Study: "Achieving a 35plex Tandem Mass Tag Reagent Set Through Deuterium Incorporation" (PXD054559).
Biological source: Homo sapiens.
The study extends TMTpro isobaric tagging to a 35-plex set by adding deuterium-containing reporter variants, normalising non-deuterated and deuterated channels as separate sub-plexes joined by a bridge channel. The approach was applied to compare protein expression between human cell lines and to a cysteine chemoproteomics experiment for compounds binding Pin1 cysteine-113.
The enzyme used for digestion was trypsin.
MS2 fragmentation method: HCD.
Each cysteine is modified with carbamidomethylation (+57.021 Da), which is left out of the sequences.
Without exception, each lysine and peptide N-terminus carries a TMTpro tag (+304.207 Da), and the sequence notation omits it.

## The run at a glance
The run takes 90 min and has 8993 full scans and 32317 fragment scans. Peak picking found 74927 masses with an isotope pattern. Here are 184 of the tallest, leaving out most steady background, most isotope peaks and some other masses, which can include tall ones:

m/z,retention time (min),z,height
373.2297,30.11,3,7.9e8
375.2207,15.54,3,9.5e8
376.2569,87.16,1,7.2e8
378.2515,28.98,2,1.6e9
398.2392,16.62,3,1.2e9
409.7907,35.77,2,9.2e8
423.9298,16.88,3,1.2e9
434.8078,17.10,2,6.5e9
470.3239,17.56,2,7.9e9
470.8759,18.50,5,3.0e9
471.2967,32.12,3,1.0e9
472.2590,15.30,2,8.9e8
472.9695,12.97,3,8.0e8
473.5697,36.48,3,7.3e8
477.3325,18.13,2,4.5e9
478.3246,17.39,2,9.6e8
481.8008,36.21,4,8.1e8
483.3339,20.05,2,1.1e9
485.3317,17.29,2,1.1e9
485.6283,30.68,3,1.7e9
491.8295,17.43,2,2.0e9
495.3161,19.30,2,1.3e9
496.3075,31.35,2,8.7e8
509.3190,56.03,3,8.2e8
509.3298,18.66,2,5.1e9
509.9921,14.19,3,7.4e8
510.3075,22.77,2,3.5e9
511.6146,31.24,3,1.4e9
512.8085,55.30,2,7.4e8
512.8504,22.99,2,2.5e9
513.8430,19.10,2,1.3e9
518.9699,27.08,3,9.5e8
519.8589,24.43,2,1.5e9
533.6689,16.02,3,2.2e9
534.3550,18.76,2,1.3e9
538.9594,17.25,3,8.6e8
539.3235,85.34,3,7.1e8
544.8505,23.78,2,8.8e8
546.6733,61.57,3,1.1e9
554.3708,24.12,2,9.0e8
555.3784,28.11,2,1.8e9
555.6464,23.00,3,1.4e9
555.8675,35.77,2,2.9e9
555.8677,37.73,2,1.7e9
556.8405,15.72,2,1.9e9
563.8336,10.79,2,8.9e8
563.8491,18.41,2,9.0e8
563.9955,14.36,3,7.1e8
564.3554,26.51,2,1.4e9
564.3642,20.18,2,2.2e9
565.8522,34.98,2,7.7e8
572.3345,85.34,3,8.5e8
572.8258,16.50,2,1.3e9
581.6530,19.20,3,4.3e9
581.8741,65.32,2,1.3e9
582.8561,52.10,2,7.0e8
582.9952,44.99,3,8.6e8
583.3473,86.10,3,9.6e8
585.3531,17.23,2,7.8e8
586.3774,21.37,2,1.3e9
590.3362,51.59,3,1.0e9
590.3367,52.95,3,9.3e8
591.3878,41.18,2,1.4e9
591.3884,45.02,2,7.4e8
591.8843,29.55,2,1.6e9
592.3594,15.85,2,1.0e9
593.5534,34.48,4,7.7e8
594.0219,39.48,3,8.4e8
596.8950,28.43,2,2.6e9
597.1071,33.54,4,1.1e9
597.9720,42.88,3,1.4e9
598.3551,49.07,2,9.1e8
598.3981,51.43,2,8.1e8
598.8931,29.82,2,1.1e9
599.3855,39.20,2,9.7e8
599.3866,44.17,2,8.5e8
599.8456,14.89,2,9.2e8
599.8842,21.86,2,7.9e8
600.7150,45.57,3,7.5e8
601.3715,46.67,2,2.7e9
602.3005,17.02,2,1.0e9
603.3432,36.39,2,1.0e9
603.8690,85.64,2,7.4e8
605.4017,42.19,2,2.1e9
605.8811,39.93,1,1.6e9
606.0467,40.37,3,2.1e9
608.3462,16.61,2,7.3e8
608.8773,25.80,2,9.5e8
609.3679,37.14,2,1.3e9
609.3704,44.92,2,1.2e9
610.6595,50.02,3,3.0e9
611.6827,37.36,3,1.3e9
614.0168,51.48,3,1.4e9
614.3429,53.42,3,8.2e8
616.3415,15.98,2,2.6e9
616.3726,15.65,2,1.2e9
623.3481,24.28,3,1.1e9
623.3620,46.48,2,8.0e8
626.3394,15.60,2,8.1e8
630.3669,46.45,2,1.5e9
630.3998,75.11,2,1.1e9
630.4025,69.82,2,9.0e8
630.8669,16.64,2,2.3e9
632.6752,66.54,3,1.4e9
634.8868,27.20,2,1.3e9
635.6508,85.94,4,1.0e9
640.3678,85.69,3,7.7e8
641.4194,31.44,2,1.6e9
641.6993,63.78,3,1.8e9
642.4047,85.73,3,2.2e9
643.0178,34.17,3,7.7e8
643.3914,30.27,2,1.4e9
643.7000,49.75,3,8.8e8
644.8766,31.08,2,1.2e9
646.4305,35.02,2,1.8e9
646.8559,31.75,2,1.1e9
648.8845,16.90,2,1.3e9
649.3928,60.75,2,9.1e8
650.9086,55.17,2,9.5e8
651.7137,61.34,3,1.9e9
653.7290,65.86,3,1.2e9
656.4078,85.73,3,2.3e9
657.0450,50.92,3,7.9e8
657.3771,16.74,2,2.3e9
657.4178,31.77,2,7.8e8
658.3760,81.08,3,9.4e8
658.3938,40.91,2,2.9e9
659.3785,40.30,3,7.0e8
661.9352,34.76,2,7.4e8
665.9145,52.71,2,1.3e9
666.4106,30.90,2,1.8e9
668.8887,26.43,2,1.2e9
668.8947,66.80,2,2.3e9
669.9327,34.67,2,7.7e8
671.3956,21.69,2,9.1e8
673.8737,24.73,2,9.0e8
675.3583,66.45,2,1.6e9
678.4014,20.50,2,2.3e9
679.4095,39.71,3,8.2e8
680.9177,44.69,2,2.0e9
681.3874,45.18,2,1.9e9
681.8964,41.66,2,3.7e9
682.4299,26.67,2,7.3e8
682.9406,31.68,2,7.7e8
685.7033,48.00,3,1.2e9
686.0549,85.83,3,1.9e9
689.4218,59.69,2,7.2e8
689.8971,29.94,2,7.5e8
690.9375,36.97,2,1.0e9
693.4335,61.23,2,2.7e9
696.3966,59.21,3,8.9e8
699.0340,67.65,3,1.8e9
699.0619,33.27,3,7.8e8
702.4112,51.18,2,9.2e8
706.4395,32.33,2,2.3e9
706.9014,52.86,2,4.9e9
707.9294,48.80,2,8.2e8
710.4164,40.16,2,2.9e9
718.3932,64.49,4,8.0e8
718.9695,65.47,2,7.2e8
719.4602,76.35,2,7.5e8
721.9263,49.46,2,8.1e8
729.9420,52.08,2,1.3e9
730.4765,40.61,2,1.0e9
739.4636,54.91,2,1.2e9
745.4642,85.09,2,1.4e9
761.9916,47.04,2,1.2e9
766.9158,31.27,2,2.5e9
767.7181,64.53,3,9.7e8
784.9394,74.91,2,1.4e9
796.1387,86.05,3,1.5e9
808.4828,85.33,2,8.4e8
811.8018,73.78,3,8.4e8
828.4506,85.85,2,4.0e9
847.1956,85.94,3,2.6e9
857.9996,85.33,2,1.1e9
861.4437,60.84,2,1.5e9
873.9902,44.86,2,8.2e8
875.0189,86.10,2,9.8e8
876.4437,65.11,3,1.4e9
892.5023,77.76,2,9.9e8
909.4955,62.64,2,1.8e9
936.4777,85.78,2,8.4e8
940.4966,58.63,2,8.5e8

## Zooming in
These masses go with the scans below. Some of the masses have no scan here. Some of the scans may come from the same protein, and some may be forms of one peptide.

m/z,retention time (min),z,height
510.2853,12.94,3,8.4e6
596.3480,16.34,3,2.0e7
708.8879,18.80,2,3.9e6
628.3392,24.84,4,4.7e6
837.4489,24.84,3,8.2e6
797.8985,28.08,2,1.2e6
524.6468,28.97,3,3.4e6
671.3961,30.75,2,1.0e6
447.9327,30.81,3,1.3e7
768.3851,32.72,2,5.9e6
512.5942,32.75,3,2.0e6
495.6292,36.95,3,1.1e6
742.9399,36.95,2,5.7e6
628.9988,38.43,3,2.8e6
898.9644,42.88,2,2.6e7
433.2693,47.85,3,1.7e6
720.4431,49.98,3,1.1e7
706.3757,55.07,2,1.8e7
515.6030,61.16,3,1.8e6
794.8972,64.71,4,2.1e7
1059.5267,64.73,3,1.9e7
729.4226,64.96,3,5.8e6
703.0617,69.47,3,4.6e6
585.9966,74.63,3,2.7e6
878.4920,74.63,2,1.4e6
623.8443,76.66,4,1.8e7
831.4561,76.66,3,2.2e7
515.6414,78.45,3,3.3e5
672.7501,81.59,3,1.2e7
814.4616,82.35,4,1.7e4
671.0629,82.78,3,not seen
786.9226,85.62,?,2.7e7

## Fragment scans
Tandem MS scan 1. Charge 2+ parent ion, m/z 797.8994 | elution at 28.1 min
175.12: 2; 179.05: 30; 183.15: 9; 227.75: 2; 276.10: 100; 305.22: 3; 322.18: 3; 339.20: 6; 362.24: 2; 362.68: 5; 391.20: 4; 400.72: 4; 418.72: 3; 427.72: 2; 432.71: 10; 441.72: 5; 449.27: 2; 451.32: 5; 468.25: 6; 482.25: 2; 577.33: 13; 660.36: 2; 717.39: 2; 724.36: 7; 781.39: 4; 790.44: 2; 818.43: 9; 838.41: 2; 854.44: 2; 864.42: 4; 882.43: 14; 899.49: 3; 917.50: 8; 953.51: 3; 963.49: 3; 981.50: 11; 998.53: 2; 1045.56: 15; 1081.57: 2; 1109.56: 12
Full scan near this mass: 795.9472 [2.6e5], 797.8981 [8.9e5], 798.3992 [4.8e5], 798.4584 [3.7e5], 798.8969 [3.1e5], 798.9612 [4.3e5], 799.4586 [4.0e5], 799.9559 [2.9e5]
Assignment: GSQM(ox)GTVQPIPC [99%]
Assignments:
- y1, 179.05
- y2, 276.10
- b1, 362.24
- b2, 449.27
- b3, 577.33
- b4, 724.36
- b5, 781.39
- b6, 882.43
- b7, 981.50
- b8, 1109.56
- b4-CH4SO, 660.36
- b5-CH4SO, 717.39
- b6-CH4SO, 818.43
- b6-H2O, 864.42
- b7-CH4SO, 917.50
- b7-H2O, 963.49
- b8-CH4SO, 1045.56
- a6, 854.44
- internal QPI, 339.20
- intact tag, 305.22

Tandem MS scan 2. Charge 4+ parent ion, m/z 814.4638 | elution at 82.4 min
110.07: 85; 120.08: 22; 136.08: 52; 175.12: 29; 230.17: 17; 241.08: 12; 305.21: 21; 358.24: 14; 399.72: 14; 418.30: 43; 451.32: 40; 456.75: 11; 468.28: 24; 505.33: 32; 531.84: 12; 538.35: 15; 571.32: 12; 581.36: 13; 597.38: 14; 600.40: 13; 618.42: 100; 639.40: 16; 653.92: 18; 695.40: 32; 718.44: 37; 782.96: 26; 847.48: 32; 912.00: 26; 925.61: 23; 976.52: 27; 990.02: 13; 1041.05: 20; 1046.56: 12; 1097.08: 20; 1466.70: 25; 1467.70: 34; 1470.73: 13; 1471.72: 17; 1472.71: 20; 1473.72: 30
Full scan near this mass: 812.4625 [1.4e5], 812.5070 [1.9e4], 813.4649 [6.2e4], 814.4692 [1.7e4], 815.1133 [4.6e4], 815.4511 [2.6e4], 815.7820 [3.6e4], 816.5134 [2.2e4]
Assignment: LSLPPIHTLYQPR(me2)FGNSQSFTSK [35%] / other [65%]
Assignments:
- y1, 451.32
- y2, 538.35
- y3, 639.40
- y14(2+), 990.02
- y15(2+), 1046.56
- y16(2+), 1097.08
- b1, 418.30
- b2, 505.33
- b3, 618.42
- b6, 925.61
- b7(2+), 531.84
- b3-H2O, 600.40
- immonium H, 110.07
- immonium F, 120.08
- immonium Y, 136.08
- intact tag, 305.21

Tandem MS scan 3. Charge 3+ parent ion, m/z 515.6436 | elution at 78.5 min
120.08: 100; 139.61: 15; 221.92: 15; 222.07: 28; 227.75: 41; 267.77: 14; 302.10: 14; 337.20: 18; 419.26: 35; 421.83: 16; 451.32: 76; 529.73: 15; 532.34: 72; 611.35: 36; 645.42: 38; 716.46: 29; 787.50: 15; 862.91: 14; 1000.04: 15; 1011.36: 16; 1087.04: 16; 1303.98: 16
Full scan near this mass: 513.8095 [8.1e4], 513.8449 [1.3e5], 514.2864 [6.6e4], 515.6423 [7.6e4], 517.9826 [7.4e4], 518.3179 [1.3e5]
Assignment: NLLAAFCK [99%]
Assignments:
- y1, 451.32
- y2, 611.35
- b1, 419.26
- b2, 532.34
- b3, 645.42
- b4, 716.46
- b5, 787.50
- immonium F, 120.08

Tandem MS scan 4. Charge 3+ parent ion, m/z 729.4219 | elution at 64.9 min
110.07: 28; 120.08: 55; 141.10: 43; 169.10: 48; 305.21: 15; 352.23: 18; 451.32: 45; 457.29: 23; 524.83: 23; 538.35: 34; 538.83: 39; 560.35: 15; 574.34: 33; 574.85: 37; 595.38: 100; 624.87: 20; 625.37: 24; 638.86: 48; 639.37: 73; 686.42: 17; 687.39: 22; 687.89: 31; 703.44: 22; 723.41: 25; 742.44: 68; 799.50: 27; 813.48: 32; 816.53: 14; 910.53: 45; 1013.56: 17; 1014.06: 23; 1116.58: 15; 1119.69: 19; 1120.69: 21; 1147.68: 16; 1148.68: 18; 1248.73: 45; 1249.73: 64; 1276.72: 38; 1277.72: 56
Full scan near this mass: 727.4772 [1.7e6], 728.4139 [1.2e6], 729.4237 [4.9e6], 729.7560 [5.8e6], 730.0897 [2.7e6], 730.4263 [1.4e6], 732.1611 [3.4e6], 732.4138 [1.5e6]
Assignment: RIELPYAEPAFGSK [99%]
Assignments:
- y1, 451.32
- y2, 538.35
- y3, 595.38
- y4, 742.44
- y5, 813.48
- y6, 910.53
- b3, 703.44
- b3(2+), 352.23
- b4, 816.53
- b5(2+), 457.29
- b6(2+), 538.83
- b7, 1147.68
- b7(2+), 574.34
- b8, 1276.72
- b8(2+), 638.86
- b9(2+), 687.39
- b3-NH3, 686.42
- b4-NH3, 799.50
- a8, 1248.73
- precursor-H2O(3+), 723.41
- internal PA-CO, 141.10
- internal PA, 169.10
- immonium F, 120.08
- intact tag, 305.21
- b7(2+) iso1, 574.85
- b8(2+) iso1, 639.37
- b9(2+) iso1, 687.89
- b7 iso1, 1148.68
- a8 iso1, 1249.73
- b8 iso1, 1277.72

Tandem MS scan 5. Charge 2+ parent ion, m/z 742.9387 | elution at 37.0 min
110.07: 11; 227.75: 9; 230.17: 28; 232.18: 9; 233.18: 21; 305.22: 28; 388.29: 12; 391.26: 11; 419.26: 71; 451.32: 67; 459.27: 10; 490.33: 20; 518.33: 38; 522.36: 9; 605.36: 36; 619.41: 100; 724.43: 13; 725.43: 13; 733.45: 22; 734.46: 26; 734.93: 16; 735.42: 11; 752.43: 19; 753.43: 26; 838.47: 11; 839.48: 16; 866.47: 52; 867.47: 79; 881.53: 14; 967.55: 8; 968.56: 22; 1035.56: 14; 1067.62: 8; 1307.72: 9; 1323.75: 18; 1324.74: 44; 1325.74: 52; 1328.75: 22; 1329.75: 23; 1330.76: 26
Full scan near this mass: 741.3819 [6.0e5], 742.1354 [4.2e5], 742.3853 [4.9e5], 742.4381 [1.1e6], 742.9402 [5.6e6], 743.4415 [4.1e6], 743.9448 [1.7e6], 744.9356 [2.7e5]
Assignment: NVSFNPAK [99%]
Assignments:
- y1, 451.32
- y2, 522.36
- y3, 619.41
- y4, 733.45
- y6, 967.55
- b1, 419.26
- b2, 518.33
- b3, 605.36
- b4, 752.43
- b5, 866.47
- a1, 391.26
- a2, 490.33
- a4, 724.43
- a5, 838.47
- intact tag, 305.22

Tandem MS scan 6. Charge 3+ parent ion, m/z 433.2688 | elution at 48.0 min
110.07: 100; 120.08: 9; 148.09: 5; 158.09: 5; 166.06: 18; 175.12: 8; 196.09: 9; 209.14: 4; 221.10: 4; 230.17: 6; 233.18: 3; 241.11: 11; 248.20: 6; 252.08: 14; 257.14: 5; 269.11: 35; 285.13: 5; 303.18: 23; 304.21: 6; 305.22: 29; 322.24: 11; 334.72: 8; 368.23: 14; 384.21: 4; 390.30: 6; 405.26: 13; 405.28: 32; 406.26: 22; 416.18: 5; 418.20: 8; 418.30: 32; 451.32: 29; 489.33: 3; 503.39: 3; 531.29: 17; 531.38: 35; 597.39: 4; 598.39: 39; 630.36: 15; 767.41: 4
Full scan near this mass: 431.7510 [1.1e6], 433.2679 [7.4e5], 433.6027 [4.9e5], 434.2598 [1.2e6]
Assignment: LIHVLDAGR [99%]
Assignments:
- y1, 175.12
- y3, 303.18
- y4, 418.20
- y5, 531.29
- y6, 630.36
- y7, 767.41
- y7(2+), 384.21
- b1, 418.30
- b2, 531.38
- b3(2+), 334.72
- y1-NH3, 158.09
- y5-H2O(2+), 257.14
- a1, 390.30
- a2, 503.39
- immonium H, 110.07
- intact tag, 305.22

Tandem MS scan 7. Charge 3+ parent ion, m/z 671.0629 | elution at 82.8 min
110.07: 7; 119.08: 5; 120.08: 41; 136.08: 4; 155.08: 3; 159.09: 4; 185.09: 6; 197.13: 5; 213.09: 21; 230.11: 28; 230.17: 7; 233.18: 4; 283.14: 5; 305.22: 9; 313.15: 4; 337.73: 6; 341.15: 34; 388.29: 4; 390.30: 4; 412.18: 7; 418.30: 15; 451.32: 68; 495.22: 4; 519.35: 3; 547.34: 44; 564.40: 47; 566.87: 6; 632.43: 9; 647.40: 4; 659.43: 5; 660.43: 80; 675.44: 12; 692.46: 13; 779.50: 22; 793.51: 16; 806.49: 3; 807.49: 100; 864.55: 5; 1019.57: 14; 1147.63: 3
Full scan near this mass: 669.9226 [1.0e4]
Assignment: LELFPDQATQLK [99%]
Assignments:
- y1, 451.32
- y2, 564.40
- y3, 692.46
- y4, 793.51
- y5, 864.55
- b1, 418.30
- b2, 547.34
- b3, 660.43
- b4, 807.49
- b6, 1019.57
- b7, 1147.63
- y3-NH3, 675.44
- a1, 390.30
- a2, 519.35
- a3, 632.43
- a4, 779.50
- internal PD-CO, 185.09
- internal PD, 213.09
- internal TQ, 230.11
- internal PDQ, 341.15
- internal PDQA, 412.18
- immonium F, 120.08
- intact tag, 305.22

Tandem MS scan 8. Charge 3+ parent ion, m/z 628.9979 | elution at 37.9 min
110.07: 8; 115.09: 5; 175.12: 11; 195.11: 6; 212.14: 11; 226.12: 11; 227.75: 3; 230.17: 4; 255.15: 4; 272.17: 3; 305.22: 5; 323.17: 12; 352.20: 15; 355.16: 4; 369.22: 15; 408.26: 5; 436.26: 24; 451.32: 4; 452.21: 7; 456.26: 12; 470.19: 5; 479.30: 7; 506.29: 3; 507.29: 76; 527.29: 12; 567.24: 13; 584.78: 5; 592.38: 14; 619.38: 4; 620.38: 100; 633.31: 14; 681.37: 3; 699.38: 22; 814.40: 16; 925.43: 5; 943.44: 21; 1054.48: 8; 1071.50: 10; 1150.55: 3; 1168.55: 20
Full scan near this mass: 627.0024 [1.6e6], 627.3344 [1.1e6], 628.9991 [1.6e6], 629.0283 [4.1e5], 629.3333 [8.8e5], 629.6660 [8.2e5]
Assignment: MALPPQEDATASPPR [99%]
Assignments:
- y1, 175.12
- y2, 272.17
- y3, 369.22
- y4, 456.26
- y5, 527.29
- y7, 699.38
- y8, 814.40
- y9, 943.44
- y10, 1071.50
- y11, 1168.55
- y11(2+), 584.78
- y12(2+), 633.31
- b1, 436.26
- b2, 507.29
- b3, 620.38
- y2-NH3, 255.15
- y3-NH3, 352.20
- y7-H2O, 681.37
- y9-H2O, 925.43
- y10-NH3, 1054.48
- y11-H2O, 1150.55
- a1, 408.26
- a2, 479.30
- a3, 592.38
- internal PP, 195.11
- internal PQ, 226.12
- internal PPQ, 323.17
- internal PQE, 355.16
- internal PPQE, 452.21
- internal PQED, 470.19
- internal PPQED, 567.24
- intact tag, 305.22

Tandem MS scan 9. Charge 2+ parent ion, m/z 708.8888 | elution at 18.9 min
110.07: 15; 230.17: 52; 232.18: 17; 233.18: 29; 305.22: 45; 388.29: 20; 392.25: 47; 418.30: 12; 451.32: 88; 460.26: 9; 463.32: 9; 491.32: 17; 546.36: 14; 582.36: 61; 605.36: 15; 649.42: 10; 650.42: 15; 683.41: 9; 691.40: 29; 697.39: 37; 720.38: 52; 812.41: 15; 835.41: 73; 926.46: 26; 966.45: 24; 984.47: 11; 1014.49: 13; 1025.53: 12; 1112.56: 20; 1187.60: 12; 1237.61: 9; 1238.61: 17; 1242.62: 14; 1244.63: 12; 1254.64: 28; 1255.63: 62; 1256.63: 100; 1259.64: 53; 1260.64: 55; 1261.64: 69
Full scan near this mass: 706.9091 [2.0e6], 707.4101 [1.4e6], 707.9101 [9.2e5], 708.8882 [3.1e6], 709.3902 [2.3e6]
Assignment: SVNDDMK [99%]
Assignments:
- y1, 451.32
- y2, 582.36
- y3, 697.39
- y4, 812.41
- y5, 926.46
- y6, 1025.53
- b1, 392.25
- b2, 491.32
- b3, 605.36
- b4, 720.38
- b5, 835.41
- b6, 966.45
- a2, 463.32
- intact tag, 305.22

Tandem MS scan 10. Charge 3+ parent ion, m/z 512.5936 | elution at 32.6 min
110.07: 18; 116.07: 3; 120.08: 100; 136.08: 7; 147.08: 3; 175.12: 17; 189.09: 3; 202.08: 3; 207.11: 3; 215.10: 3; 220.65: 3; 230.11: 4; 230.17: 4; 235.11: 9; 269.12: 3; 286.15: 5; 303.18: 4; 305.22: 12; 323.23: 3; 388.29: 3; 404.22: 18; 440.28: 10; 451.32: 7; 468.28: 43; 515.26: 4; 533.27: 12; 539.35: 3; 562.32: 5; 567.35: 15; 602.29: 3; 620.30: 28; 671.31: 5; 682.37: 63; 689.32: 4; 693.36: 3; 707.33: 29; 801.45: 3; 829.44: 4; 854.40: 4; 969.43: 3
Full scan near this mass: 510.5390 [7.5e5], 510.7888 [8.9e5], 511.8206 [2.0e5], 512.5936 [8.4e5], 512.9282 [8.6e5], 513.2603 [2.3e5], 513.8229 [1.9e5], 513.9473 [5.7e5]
Assignment: YVDFSSETQR [99%]
Assignments:
- y1, 175.12
- y2, 303.18
- y3, 404.22
- y4, 533.27
- y5, 620.30
- y6, 707.33
- y7, 854.40
- y8, 969.43
- b1, 468.28
- b2, 567.35
- b3, 682.37
- b4, 829.44
- y2-NH3, 286.15
- y4-H2O, 515.26
- y5-H2O, 602.29
- y6-H2O, 689.32
- a1, 440.28
- a2, 539.35
- a4, 801.45
- internal FS-CO, 207.11
- internal VD, 215.10
- internal TQ, 230.11
- internal FS, 235.11
- immonium F, 120.08
- immonium Y, 136.08
- intact tag, 305.22

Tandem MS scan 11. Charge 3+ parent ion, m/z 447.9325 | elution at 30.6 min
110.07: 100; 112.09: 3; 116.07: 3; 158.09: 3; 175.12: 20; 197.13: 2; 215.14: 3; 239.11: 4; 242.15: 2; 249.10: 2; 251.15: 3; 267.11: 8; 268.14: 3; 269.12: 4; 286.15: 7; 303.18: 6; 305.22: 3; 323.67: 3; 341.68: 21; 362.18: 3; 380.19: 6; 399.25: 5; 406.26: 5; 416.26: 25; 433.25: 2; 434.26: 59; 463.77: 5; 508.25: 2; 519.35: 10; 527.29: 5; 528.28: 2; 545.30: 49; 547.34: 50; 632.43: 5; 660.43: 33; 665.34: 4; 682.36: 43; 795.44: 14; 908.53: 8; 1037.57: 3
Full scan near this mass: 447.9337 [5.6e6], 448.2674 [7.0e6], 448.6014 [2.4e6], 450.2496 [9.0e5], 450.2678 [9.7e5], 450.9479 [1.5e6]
Assignment: EILHEIQR [99%]
Assignments:
- y1, 175.12
- y2, 303.18
- y3, 416.26
- y4, 545.30
- y5, 682.36
- y5(2+), 341.68
- y6, 795.44
- y7, 908.53
- b1, 434.26
- b2, 547.34
- b3, 660.43
- b4(2+), 399.25
- b5(2+), 463.77
- y1-NH3, 158.09
- y2-NH3, 286.15
- y4-H2O, 527.29
- y4-NH3, 528.28
- y5-NH3, 665.34
- a1, 406.26
- a2, 519.35
- a3, 632.43
- internal HE-CO, 239.11
- internal IQ, 242.15
- internal HE-H2O, 249.10
- internal LH, 251.15
- internal HE, 267.11
- internal LHE-H2O, 362.18
- internal LHE, 380.19
- internal HEIQ, 508.25
- immonium H, 110.07
- immonium R-NH3, 112.09
- intact tag, 305.22

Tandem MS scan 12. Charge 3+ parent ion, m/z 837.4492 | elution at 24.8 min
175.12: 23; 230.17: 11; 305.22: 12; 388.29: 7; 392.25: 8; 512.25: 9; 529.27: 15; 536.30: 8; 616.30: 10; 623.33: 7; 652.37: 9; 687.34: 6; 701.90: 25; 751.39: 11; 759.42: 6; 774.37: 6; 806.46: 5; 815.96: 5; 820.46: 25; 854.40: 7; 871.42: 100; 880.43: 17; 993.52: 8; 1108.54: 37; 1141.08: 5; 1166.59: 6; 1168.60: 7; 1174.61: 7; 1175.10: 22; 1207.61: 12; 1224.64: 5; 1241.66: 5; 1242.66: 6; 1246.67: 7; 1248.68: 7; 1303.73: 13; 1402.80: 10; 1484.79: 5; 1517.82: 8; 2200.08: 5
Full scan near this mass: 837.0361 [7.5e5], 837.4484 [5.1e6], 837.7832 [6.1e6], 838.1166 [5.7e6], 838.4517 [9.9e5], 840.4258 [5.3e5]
Assignment: SGSSQELDVKPSASPQER [99%]
Assignments:
- y1, 175.12
- y4, 529.27
- y5, 616.30
- y6, 687.34
- y7, 774.37
- y8, 871.42
- y9, 1303.73
- y9(2+), 652.37
- y10, 1402.80
- y10(2+), 701.90
- y11, 1517.82
- y11(2+), 759.42
- y12(2+), 815.96
- b1, 392.25
- b3, 536.30
- b4, 623.33
- b5, 751.39
- b6, 880.43
- b7, 993.52
- b8, 1108.54
- b9, 1207.61
- b10(2+), 820.46
- y4-NH3, 512.25
- y8-NH3, 854.40
- intact tag, 305.22

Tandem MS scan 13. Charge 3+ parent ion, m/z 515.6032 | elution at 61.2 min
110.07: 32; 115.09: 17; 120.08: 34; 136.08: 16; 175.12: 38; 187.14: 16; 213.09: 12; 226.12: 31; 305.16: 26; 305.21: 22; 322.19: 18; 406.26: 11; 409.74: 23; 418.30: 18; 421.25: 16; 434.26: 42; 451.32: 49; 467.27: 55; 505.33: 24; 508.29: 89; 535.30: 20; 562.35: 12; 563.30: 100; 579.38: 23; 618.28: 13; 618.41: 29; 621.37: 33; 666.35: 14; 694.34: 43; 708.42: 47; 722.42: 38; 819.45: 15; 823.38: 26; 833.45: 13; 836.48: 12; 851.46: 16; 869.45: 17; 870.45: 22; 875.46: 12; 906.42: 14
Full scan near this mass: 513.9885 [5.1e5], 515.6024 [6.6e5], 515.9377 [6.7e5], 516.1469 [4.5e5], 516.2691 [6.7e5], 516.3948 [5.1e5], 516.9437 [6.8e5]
Assignment: EEMETLSVFR [99%]
Assignments:
- y1, 175.12
- y2, 322.19
- y3, 421.25
- y4, 508.29
- y5, 621.37
- y6, 722.42
- y7, 851.46
- b1, 434.26
- b2, 563.30
- b3, 694.34
- b4, 823.38
- y2-NH3, 305.16
- y7-H2O, 833.45
- b5-H2O, 906.42
- a1, 406.26
- a2, 535.30
- a3, 666.35
- immonium F, 120.08
- intact tag, 305.21

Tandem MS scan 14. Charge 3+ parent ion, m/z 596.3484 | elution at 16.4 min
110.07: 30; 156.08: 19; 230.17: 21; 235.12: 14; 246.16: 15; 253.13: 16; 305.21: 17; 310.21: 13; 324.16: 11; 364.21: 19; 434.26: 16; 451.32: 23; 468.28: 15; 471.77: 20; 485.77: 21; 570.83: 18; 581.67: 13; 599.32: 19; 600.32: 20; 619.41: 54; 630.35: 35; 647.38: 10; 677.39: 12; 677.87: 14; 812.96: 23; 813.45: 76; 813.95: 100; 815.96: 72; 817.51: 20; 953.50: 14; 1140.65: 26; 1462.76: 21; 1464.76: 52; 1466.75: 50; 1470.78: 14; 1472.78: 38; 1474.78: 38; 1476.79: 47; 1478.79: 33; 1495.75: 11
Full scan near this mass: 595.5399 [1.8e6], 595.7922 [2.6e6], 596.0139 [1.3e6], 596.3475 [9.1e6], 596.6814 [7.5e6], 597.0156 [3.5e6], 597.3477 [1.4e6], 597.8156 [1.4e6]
Assignment: EGRPPEPTPAK [99%]
Assignments:
- y1, 451.32
- y3, 619.41
- y3(2+), 310.21
- y5, 817.51
- y8, 1140.65
- y8(2+), 570.83
- y10(2+), 677.39
- b1, 434.26
- b3, 647.38
- b6(2+), 485.77
- b3-NH3, 630.35
- b4-NH3(2+), 364.21
- b6-NH3, 953.50
- internal PPE, 324.16
- intact tag, 305.21

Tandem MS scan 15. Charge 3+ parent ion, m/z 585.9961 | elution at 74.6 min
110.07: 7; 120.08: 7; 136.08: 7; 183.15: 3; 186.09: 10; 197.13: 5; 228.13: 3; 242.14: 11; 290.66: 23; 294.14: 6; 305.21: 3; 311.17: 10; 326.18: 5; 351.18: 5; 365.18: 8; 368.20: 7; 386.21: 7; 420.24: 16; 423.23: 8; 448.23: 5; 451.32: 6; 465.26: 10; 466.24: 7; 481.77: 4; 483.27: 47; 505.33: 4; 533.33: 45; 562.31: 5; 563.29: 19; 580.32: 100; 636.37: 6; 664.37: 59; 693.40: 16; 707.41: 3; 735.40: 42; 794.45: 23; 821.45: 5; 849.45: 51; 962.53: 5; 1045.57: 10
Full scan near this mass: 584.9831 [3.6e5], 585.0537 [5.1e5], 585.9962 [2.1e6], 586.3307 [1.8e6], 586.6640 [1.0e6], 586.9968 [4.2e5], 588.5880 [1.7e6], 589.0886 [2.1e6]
Assignment: DLMANLTLPPGGRP [99%]
Assignments:
- y4, 386.21
- y5, 483.27
- y5(2+), 242.14
- y6, 580.32
- y6(2+), 290.66
- y7, 693.40
- y8, 794.45
- b1, 420.24
- b2, 533.33
- b3, 664.37
- b4, 735.40
- b5, 849.45
- b6, 962.53
- y4-H2O, 368.20
- y5-NH3, 466.24
- y6-NH3, 563.29
- b7-H2O, 1045.57
- a2, 505.33
- a3, 636.37
- a5, 821.45
- internal AN, 186.09
- internal NL, 228.13
- internal PPGGR, 465.26
- intact tag, 305.21

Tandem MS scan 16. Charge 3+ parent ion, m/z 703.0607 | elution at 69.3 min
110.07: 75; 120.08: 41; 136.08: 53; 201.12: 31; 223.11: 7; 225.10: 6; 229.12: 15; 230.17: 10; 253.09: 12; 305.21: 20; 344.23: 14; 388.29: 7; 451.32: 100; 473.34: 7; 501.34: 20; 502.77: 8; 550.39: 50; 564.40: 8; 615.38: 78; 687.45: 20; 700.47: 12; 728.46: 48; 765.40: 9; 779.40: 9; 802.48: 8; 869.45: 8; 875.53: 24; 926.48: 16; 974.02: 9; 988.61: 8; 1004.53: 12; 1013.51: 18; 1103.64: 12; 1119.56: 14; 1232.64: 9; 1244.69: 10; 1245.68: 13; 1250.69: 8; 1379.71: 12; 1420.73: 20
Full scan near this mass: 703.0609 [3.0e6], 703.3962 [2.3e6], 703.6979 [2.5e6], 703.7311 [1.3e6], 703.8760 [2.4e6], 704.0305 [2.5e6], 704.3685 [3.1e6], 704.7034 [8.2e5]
Assignment: PVNIFLDSDDHVK [99%]
Assignments:
- y1, 451.32
- y2, 550.39
- y3, 687.45
- y3(2+), 344.23
- y4, 802.48
- y6, 1004.53
- y6(2+), 502.77
- y7, 1119.56
- y8, 1232.64
- y9, 1379.71
- b2, 501.34
- b3, 615.38
- b4, 728.46
- b5, 875.53
- b6, 988.61
- b7, 1103.64
- b10, 1420.73
- b11(2+), 779.40
- a2, 473.34
- a4, 700.47
- internal LD-CO, 201.12
- internal DH-CO, 225.10
- internal LD, 229.12
- internal DH, 253.09
- immonium H, 110.07
- immonium F, 120.08
- intact tag, 305.21

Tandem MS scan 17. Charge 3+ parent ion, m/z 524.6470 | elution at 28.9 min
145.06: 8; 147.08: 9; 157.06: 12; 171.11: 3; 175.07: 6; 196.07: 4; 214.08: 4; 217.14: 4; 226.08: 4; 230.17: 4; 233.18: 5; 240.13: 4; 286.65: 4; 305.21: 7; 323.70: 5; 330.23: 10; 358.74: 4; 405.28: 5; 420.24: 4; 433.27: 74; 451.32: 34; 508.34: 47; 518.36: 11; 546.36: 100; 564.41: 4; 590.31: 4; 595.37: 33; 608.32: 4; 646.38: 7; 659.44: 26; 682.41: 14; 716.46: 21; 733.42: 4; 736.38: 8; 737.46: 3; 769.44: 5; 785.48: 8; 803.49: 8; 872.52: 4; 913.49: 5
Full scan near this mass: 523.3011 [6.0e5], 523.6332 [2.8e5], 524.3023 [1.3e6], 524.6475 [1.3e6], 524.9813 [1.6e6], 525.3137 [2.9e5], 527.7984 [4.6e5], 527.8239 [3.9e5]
Assignment: QILGSSSSGK [99%]
Assignments:
- y1, 451.32
- y2, 508.34
- y3, 595.37
- y4, 682.41
- y5, 769.44
- y7, 913.49
- b1, 433.27
- b2, 546.36
- b3, 659.44
- b4, 716.46
- b5, 803.49
- b5-H2O, 785.48
- b6-H2O, 872.52
- a1, 405.28
- a2, 518.36
- internal GS, 145.06
- internal SS-CO, 147.08
- internal SS-H2O, 157.06
- internal LG, 171.11
- internal SS, 175.07
- intact tag, 305.21

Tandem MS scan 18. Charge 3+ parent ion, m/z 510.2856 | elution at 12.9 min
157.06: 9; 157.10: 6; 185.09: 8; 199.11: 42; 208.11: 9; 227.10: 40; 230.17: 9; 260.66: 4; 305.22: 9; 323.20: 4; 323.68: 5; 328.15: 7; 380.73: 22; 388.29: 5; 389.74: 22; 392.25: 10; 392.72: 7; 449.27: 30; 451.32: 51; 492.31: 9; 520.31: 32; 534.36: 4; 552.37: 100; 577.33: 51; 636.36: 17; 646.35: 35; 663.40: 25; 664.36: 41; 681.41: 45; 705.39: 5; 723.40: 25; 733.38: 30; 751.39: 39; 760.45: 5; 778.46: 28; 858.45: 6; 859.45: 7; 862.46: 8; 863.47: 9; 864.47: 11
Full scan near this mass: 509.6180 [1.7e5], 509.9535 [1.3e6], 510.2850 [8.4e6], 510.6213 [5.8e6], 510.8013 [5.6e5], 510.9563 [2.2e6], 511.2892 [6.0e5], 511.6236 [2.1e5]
Assignment: SGAGSSPETK [99%]
Assignments:
- y1, 451.32
- y2, 552.37
- y3, 681.41
- y4, 778.46
- y4(2+), 389.74
- b1, 392.25
- b2, 449.27
- b3, 520.31
- b4, 577.33
- b5, 664.36
- b6, 751.39
- y2-H2O, 534.36
- y3-H2O, 663.40
- y4-H2O, 760.45
- y4-H2O(2+), 380.73
- b5-H2O, 646.35
- b6-H2O, 733.38
- a3, 492.31
- a5, 636.36
- a6, 723.40
- internal SP-CO, 157.10
- internal SP, 185.09
- internal PE-CO, 199.11
- internal PE, 227.10
- internal PET, 328.15
- intact tag, 305.22

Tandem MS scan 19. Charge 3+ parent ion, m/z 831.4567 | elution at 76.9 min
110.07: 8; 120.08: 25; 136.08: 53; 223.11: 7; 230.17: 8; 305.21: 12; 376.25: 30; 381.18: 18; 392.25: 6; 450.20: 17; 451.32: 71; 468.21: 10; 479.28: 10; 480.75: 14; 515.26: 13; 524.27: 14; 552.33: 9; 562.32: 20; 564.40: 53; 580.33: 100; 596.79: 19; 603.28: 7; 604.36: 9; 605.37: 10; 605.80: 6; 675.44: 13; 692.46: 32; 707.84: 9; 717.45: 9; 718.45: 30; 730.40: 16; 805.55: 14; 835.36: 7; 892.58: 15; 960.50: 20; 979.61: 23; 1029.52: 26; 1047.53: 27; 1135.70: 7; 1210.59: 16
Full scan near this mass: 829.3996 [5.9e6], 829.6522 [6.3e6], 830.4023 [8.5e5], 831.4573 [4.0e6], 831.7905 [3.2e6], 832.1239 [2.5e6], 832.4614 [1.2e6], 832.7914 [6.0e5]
Assignment: SSTPPGESYFGVSSLQLK [99%]
Assignments:
- y1, 451.32
- y2, 564.40
- y3, 692.46
- y4, 805.55
- y5, 892.58
- y6, 979.61
- y8, 1135.70
- b1, 392.25
- b2, 479.28
- b3, 580.33
- b7, 960.50
- b8, 1047.53
- b9, 1210.59
- y3-NH3, 675.44
- b3-H2O, 562.32
- b8-H2O, 1029.52
- a3, 552.33
- internal PPGE, 381.18
- internal PPGES, 468.21
- immonium F, 120.08
- immonium Y, 136.08
- intact tag, 305.21

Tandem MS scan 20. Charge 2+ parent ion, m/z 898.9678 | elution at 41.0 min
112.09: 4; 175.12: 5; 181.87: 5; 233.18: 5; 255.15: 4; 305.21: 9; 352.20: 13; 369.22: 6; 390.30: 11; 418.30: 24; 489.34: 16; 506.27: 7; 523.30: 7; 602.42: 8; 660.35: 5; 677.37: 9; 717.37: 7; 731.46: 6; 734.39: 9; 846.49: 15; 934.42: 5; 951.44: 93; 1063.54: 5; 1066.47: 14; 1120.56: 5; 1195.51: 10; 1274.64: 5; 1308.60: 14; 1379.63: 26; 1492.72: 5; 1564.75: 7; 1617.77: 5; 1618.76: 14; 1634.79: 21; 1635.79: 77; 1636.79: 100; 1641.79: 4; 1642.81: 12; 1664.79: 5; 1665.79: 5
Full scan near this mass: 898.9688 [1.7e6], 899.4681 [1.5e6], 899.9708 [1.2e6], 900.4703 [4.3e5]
Assignment: LALEDGCGPGPGPPR [99%]
Assignments:
- y1, 175.12
- y3, 369.22
- y5, 523.30
- y7, 677.37
- y8, 734.39
- y10, 951.44
- y11, 1066.47
- y12, 1195.51
- y13, 1308.60
- y14, 1379.63
- b1, 418.30
- b2, 489.34
- b3, 602.42
- b4, 731.46
- b5, 846.49
- b7, 1063.54
- b8, 1120.56
- b10, 1274.64
- y2-NH3, 255.15
- y3-NH3, 352.20
- y5-NH3, 506.27
- y7-NH3, 660.35
- y8-NH3, 717.37
- y10-NH3, 934.42
- a1, 390.30
- immonium R-NH3, 112.09
- intact tag, 305.21

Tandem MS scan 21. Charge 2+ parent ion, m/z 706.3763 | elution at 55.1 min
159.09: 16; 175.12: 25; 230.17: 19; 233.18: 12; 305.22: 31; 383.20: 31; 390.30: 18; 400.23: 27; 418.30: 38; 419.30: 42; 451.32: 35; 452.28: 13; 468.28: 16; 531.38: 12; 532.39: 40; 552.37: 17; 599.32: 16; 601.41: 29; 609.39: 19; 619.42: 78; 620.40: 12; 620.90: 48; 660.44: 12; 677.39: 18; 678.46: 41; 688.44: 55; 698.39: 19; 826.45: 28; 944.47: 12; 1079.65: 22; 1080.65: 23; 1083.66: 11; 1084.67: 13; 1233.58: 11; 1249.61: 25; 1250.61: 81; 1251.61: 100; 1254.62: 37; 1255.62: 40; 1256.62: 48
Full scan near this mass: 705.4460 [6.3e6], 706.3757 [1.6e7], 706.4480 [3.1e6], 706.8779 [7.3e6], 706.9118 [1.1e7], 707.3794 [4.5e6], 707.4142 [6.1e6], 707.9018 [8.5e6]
Assignment: YMVQWPGAR [99%]
Assignments:
- y1, 175.12
- y4, 400.23
- y8, 944.47
- b1, 468.28
- b2, 599.32
- b3, 698.39
- b4, 826.45
- y4-NH3, 383.20
- immonium W, 159.09
- intact tag, 305.22

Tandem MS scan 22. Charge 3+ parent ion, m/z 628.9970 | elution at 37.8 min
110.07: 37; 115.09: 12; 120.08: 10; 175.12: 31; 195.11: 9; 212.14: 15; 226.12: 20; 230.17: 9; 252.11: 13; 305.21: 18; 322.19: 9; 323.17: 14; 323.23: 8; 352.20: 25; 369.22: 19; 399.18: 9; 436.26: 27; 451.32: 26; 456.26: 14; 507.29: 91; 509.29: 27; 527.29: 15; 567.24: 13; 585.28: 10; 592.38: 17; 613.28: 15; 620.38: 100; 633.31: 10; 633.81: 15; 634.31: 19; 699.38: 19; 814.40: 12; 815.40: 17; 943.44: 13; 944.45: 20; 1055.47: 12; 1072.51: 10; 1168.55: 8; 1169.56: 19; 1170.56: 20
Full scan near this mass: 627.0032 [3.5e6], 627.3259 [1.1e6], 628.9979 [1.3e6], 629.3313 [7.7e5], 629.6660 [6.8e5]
Same precursor as scan 8 and at about the same time. Shared peaks include scan 8's y3, y4, y5, y7, y8, y9, y11 and y12(2+).
Assignment: MALPPQEDATASPPR [99%]
Assignments:
- y1, 175.12
- y3, 369.22
- y4, 456.26
- y5, 527.29
- y7, 699.38
- y8, 814.40
- y9, 943.44
- y11, 1168.55
- y12(2+), 633.31
- b1, 436.26
- b2, 507.29
- b3, 620.38
- y3-NH3, 352.20
- a3, 592.38
- internal PP, 195.11
- internal PQ, 226.12
- internal PPQ, 323.17
- internal PPQED, 567.24
- intact tag, 305.21
- y12(2+) iso1, 633.81
- y12(2+) iso2, 634.31

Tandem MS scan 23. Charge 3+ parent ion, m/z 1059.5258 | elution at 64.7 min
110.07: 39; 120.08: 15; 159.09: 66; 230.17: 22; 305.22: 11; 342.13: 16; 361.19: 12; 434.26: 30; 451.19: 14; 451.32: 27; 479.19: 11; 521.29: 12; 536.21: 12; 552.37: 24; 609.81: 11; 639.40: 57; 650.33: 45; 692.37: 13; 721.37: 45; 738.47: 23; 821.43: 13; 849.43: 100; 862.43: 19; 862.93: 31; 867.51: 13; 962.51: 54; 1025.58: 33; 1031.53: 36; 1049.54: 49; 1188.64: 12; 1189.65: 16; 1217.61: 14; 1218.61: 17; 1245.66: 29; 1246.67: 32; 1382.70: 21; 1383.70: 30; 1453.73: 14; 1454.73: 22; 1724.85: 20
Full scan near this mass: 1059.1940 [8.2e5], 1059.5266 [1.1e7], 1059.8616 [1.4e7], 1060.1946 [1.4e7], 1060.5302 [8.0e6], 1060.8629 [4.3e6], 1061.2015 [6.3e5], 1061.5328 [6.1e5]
Assignment: ESEAQISWFAPEDHGYGTEVSTK [99%]
Assignments:
- y1, 451.32
- y2, 552.37
- y3, 639.40
- y4, 738.47
- y5, 867.51
- y7, 1025.58
- y8, 1188.64
- y9, 1245.66
- y13(2+), 862.43
- b1, 434.26
- b2, 521.29
- b3, 650.33
- b4, 721.37
- b5, 849.43
- b6, 962.51
- b7, 1049.54
- b9, 1382.70
- b10, 1453.73
- b7-H2O, 1031.53
- b8-H2O, 1217.61
- a5, 821.43
- internal PED, 342.13
- internal PEDH, 479.19
- internal PEDHG, 536.21
- immonium H, 110.07
- immonium F, 120.08
- immonium W, 159.09
- intact tag, 305.22
- y13(2+) iso1, 862.93
- y8 iso1, 1189.65
- b8-H2O iso1, 1218.61
- y9 iso1, 1246.67
- b9 iso1, 1383.70
- b10 iso1, 1454.73

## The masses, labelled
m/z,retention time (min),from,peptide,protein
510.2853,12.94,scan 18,SGAGSSPETK,SRRM2
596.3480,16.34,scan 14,EGRPPEPTPAK,SRRM2
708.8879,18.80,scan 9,SVNDDMK,MED14
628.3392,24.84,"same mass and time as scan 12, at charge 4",SGSSQELDVKPSASPQER,SRRM2
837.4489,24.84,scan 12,SGSSQELDVKPSASPQER,SRRM2
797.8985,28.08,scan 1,GSQM(ox)GTVQPIPC,FAM120A
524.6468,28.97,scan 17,QILGSSSSGK,DHX32
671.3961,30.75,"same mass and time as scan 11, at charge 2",EILHEIQR,EIF2AK4
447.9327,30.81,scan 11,EILHEIQR,EIF2AK4
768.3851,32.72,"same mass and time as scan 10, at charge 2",YVDFSSETQR,RNPC3
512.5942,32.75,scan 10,YVDFSSETQR,RNPC3
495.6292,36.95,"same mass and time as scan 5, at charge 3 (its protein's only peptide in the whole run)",NVSFNPAK,MED12 (rests on one peptide)
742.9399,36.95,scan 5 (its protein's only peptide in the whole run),NVSFNPAK,MED12 (rests on one peptide)
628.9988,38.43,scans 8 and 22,MALPPQEDATASPPR,SRRM2
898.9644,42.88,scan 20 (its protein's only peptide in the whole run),LALEDGCGPGPGPPR,TRIM47 (rests on one peptide)
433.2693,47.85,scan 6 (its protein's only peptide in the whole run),LIHVLDAGR,MAPKBP1 (rests on one peptide)
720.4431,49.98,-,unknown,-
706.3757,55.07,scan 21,YMVQWPGAR,FAM120A
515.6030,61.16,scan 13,EEMETLSVFR,RNPC3
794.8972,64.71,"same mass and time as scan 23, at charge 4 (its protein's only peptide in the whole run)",ESEAQISWFAPEDHGYGTEVSTK,DHX36 (rests on one peptide)
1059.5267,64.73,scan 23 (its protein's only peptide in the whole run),ESEAQISWFAPEDHGYGTEVSTK,DHX36 (rests on one peptide)
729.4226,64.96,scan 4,RIELPYAEPAFGSK,DHX32
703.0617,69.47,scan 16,PVNIFLDSDDHVK,EIF2AK4
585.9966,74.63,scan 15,DLMANLTLPPGGRP,MED14
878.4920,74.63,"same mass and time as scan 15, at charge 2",DLMANLTLPPGGRP,MED14
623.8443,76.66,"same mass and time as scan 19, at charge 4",SSTPPGESYFGVSSLQLK,SRRM2
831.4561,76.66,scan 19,SSTPPGESYFGVSSLQLK,SRRM2
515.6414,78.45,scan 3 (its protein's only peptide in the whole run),NLLAAFCK,STAG2 (rests on one peptide)
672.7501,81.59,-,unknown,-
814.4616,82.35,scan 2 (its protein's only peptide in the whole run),LSLPPIHTLYQPR(me2)FGNSQSFTSK (only a guess),"TET2, if the peptide is right (rests on one peptide)"
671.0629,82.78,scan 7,LELFPDQATQLK,MED14
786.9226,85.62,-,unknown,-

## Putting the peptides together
- Scans 1 and 21: 2 peptides of Constitutive coactivator of PPAR-gamma-like protein 1 (FAM120A, Q9NZB2). These scans cover residues 520-531 and 721-729 of its 1118 residues.
- Scans 4 and 17: 2 peptides of Putative pre-mRNA-splicing factor ATP-dependent RNA helicase DHX32 (DHX32, Q7L7V1). These scans cover residues 390-399 and 597-610 of its 743 residues.
- Scans 7, 9 and 15: 3 peptides of Mediator of RNA polymerase II transcription subunit 14 (MED14, O60244). These scans cover residues 481-487, 1322-1333 and 1441-1454 of its 1454 residues.
- Scans 8, 12, 14, 18, 19 and 22: 5 peptides of Serine/arginine repetitive matrix protein 2 (SRRM2, Q9UQ35). These scans cover residues 1041-1058, 1168-1182, 1214-1223, 1539-1556 and 2592-2602 of its 2752 residues.
- Scans 10 and 13: 2 peptides of RNA-binding region-containing protein 3 (RNPC3, Q96LT9). These scans cover residues 402-411 and 443-452 of its 517 residues.
- Scans 11 and 16: 2 peptides of eIF-2-alpha kinase GCN2 (EIF2AK4, Q9P2K8). These scans cover residues 174-181 and 851-863 of its 1649 residues.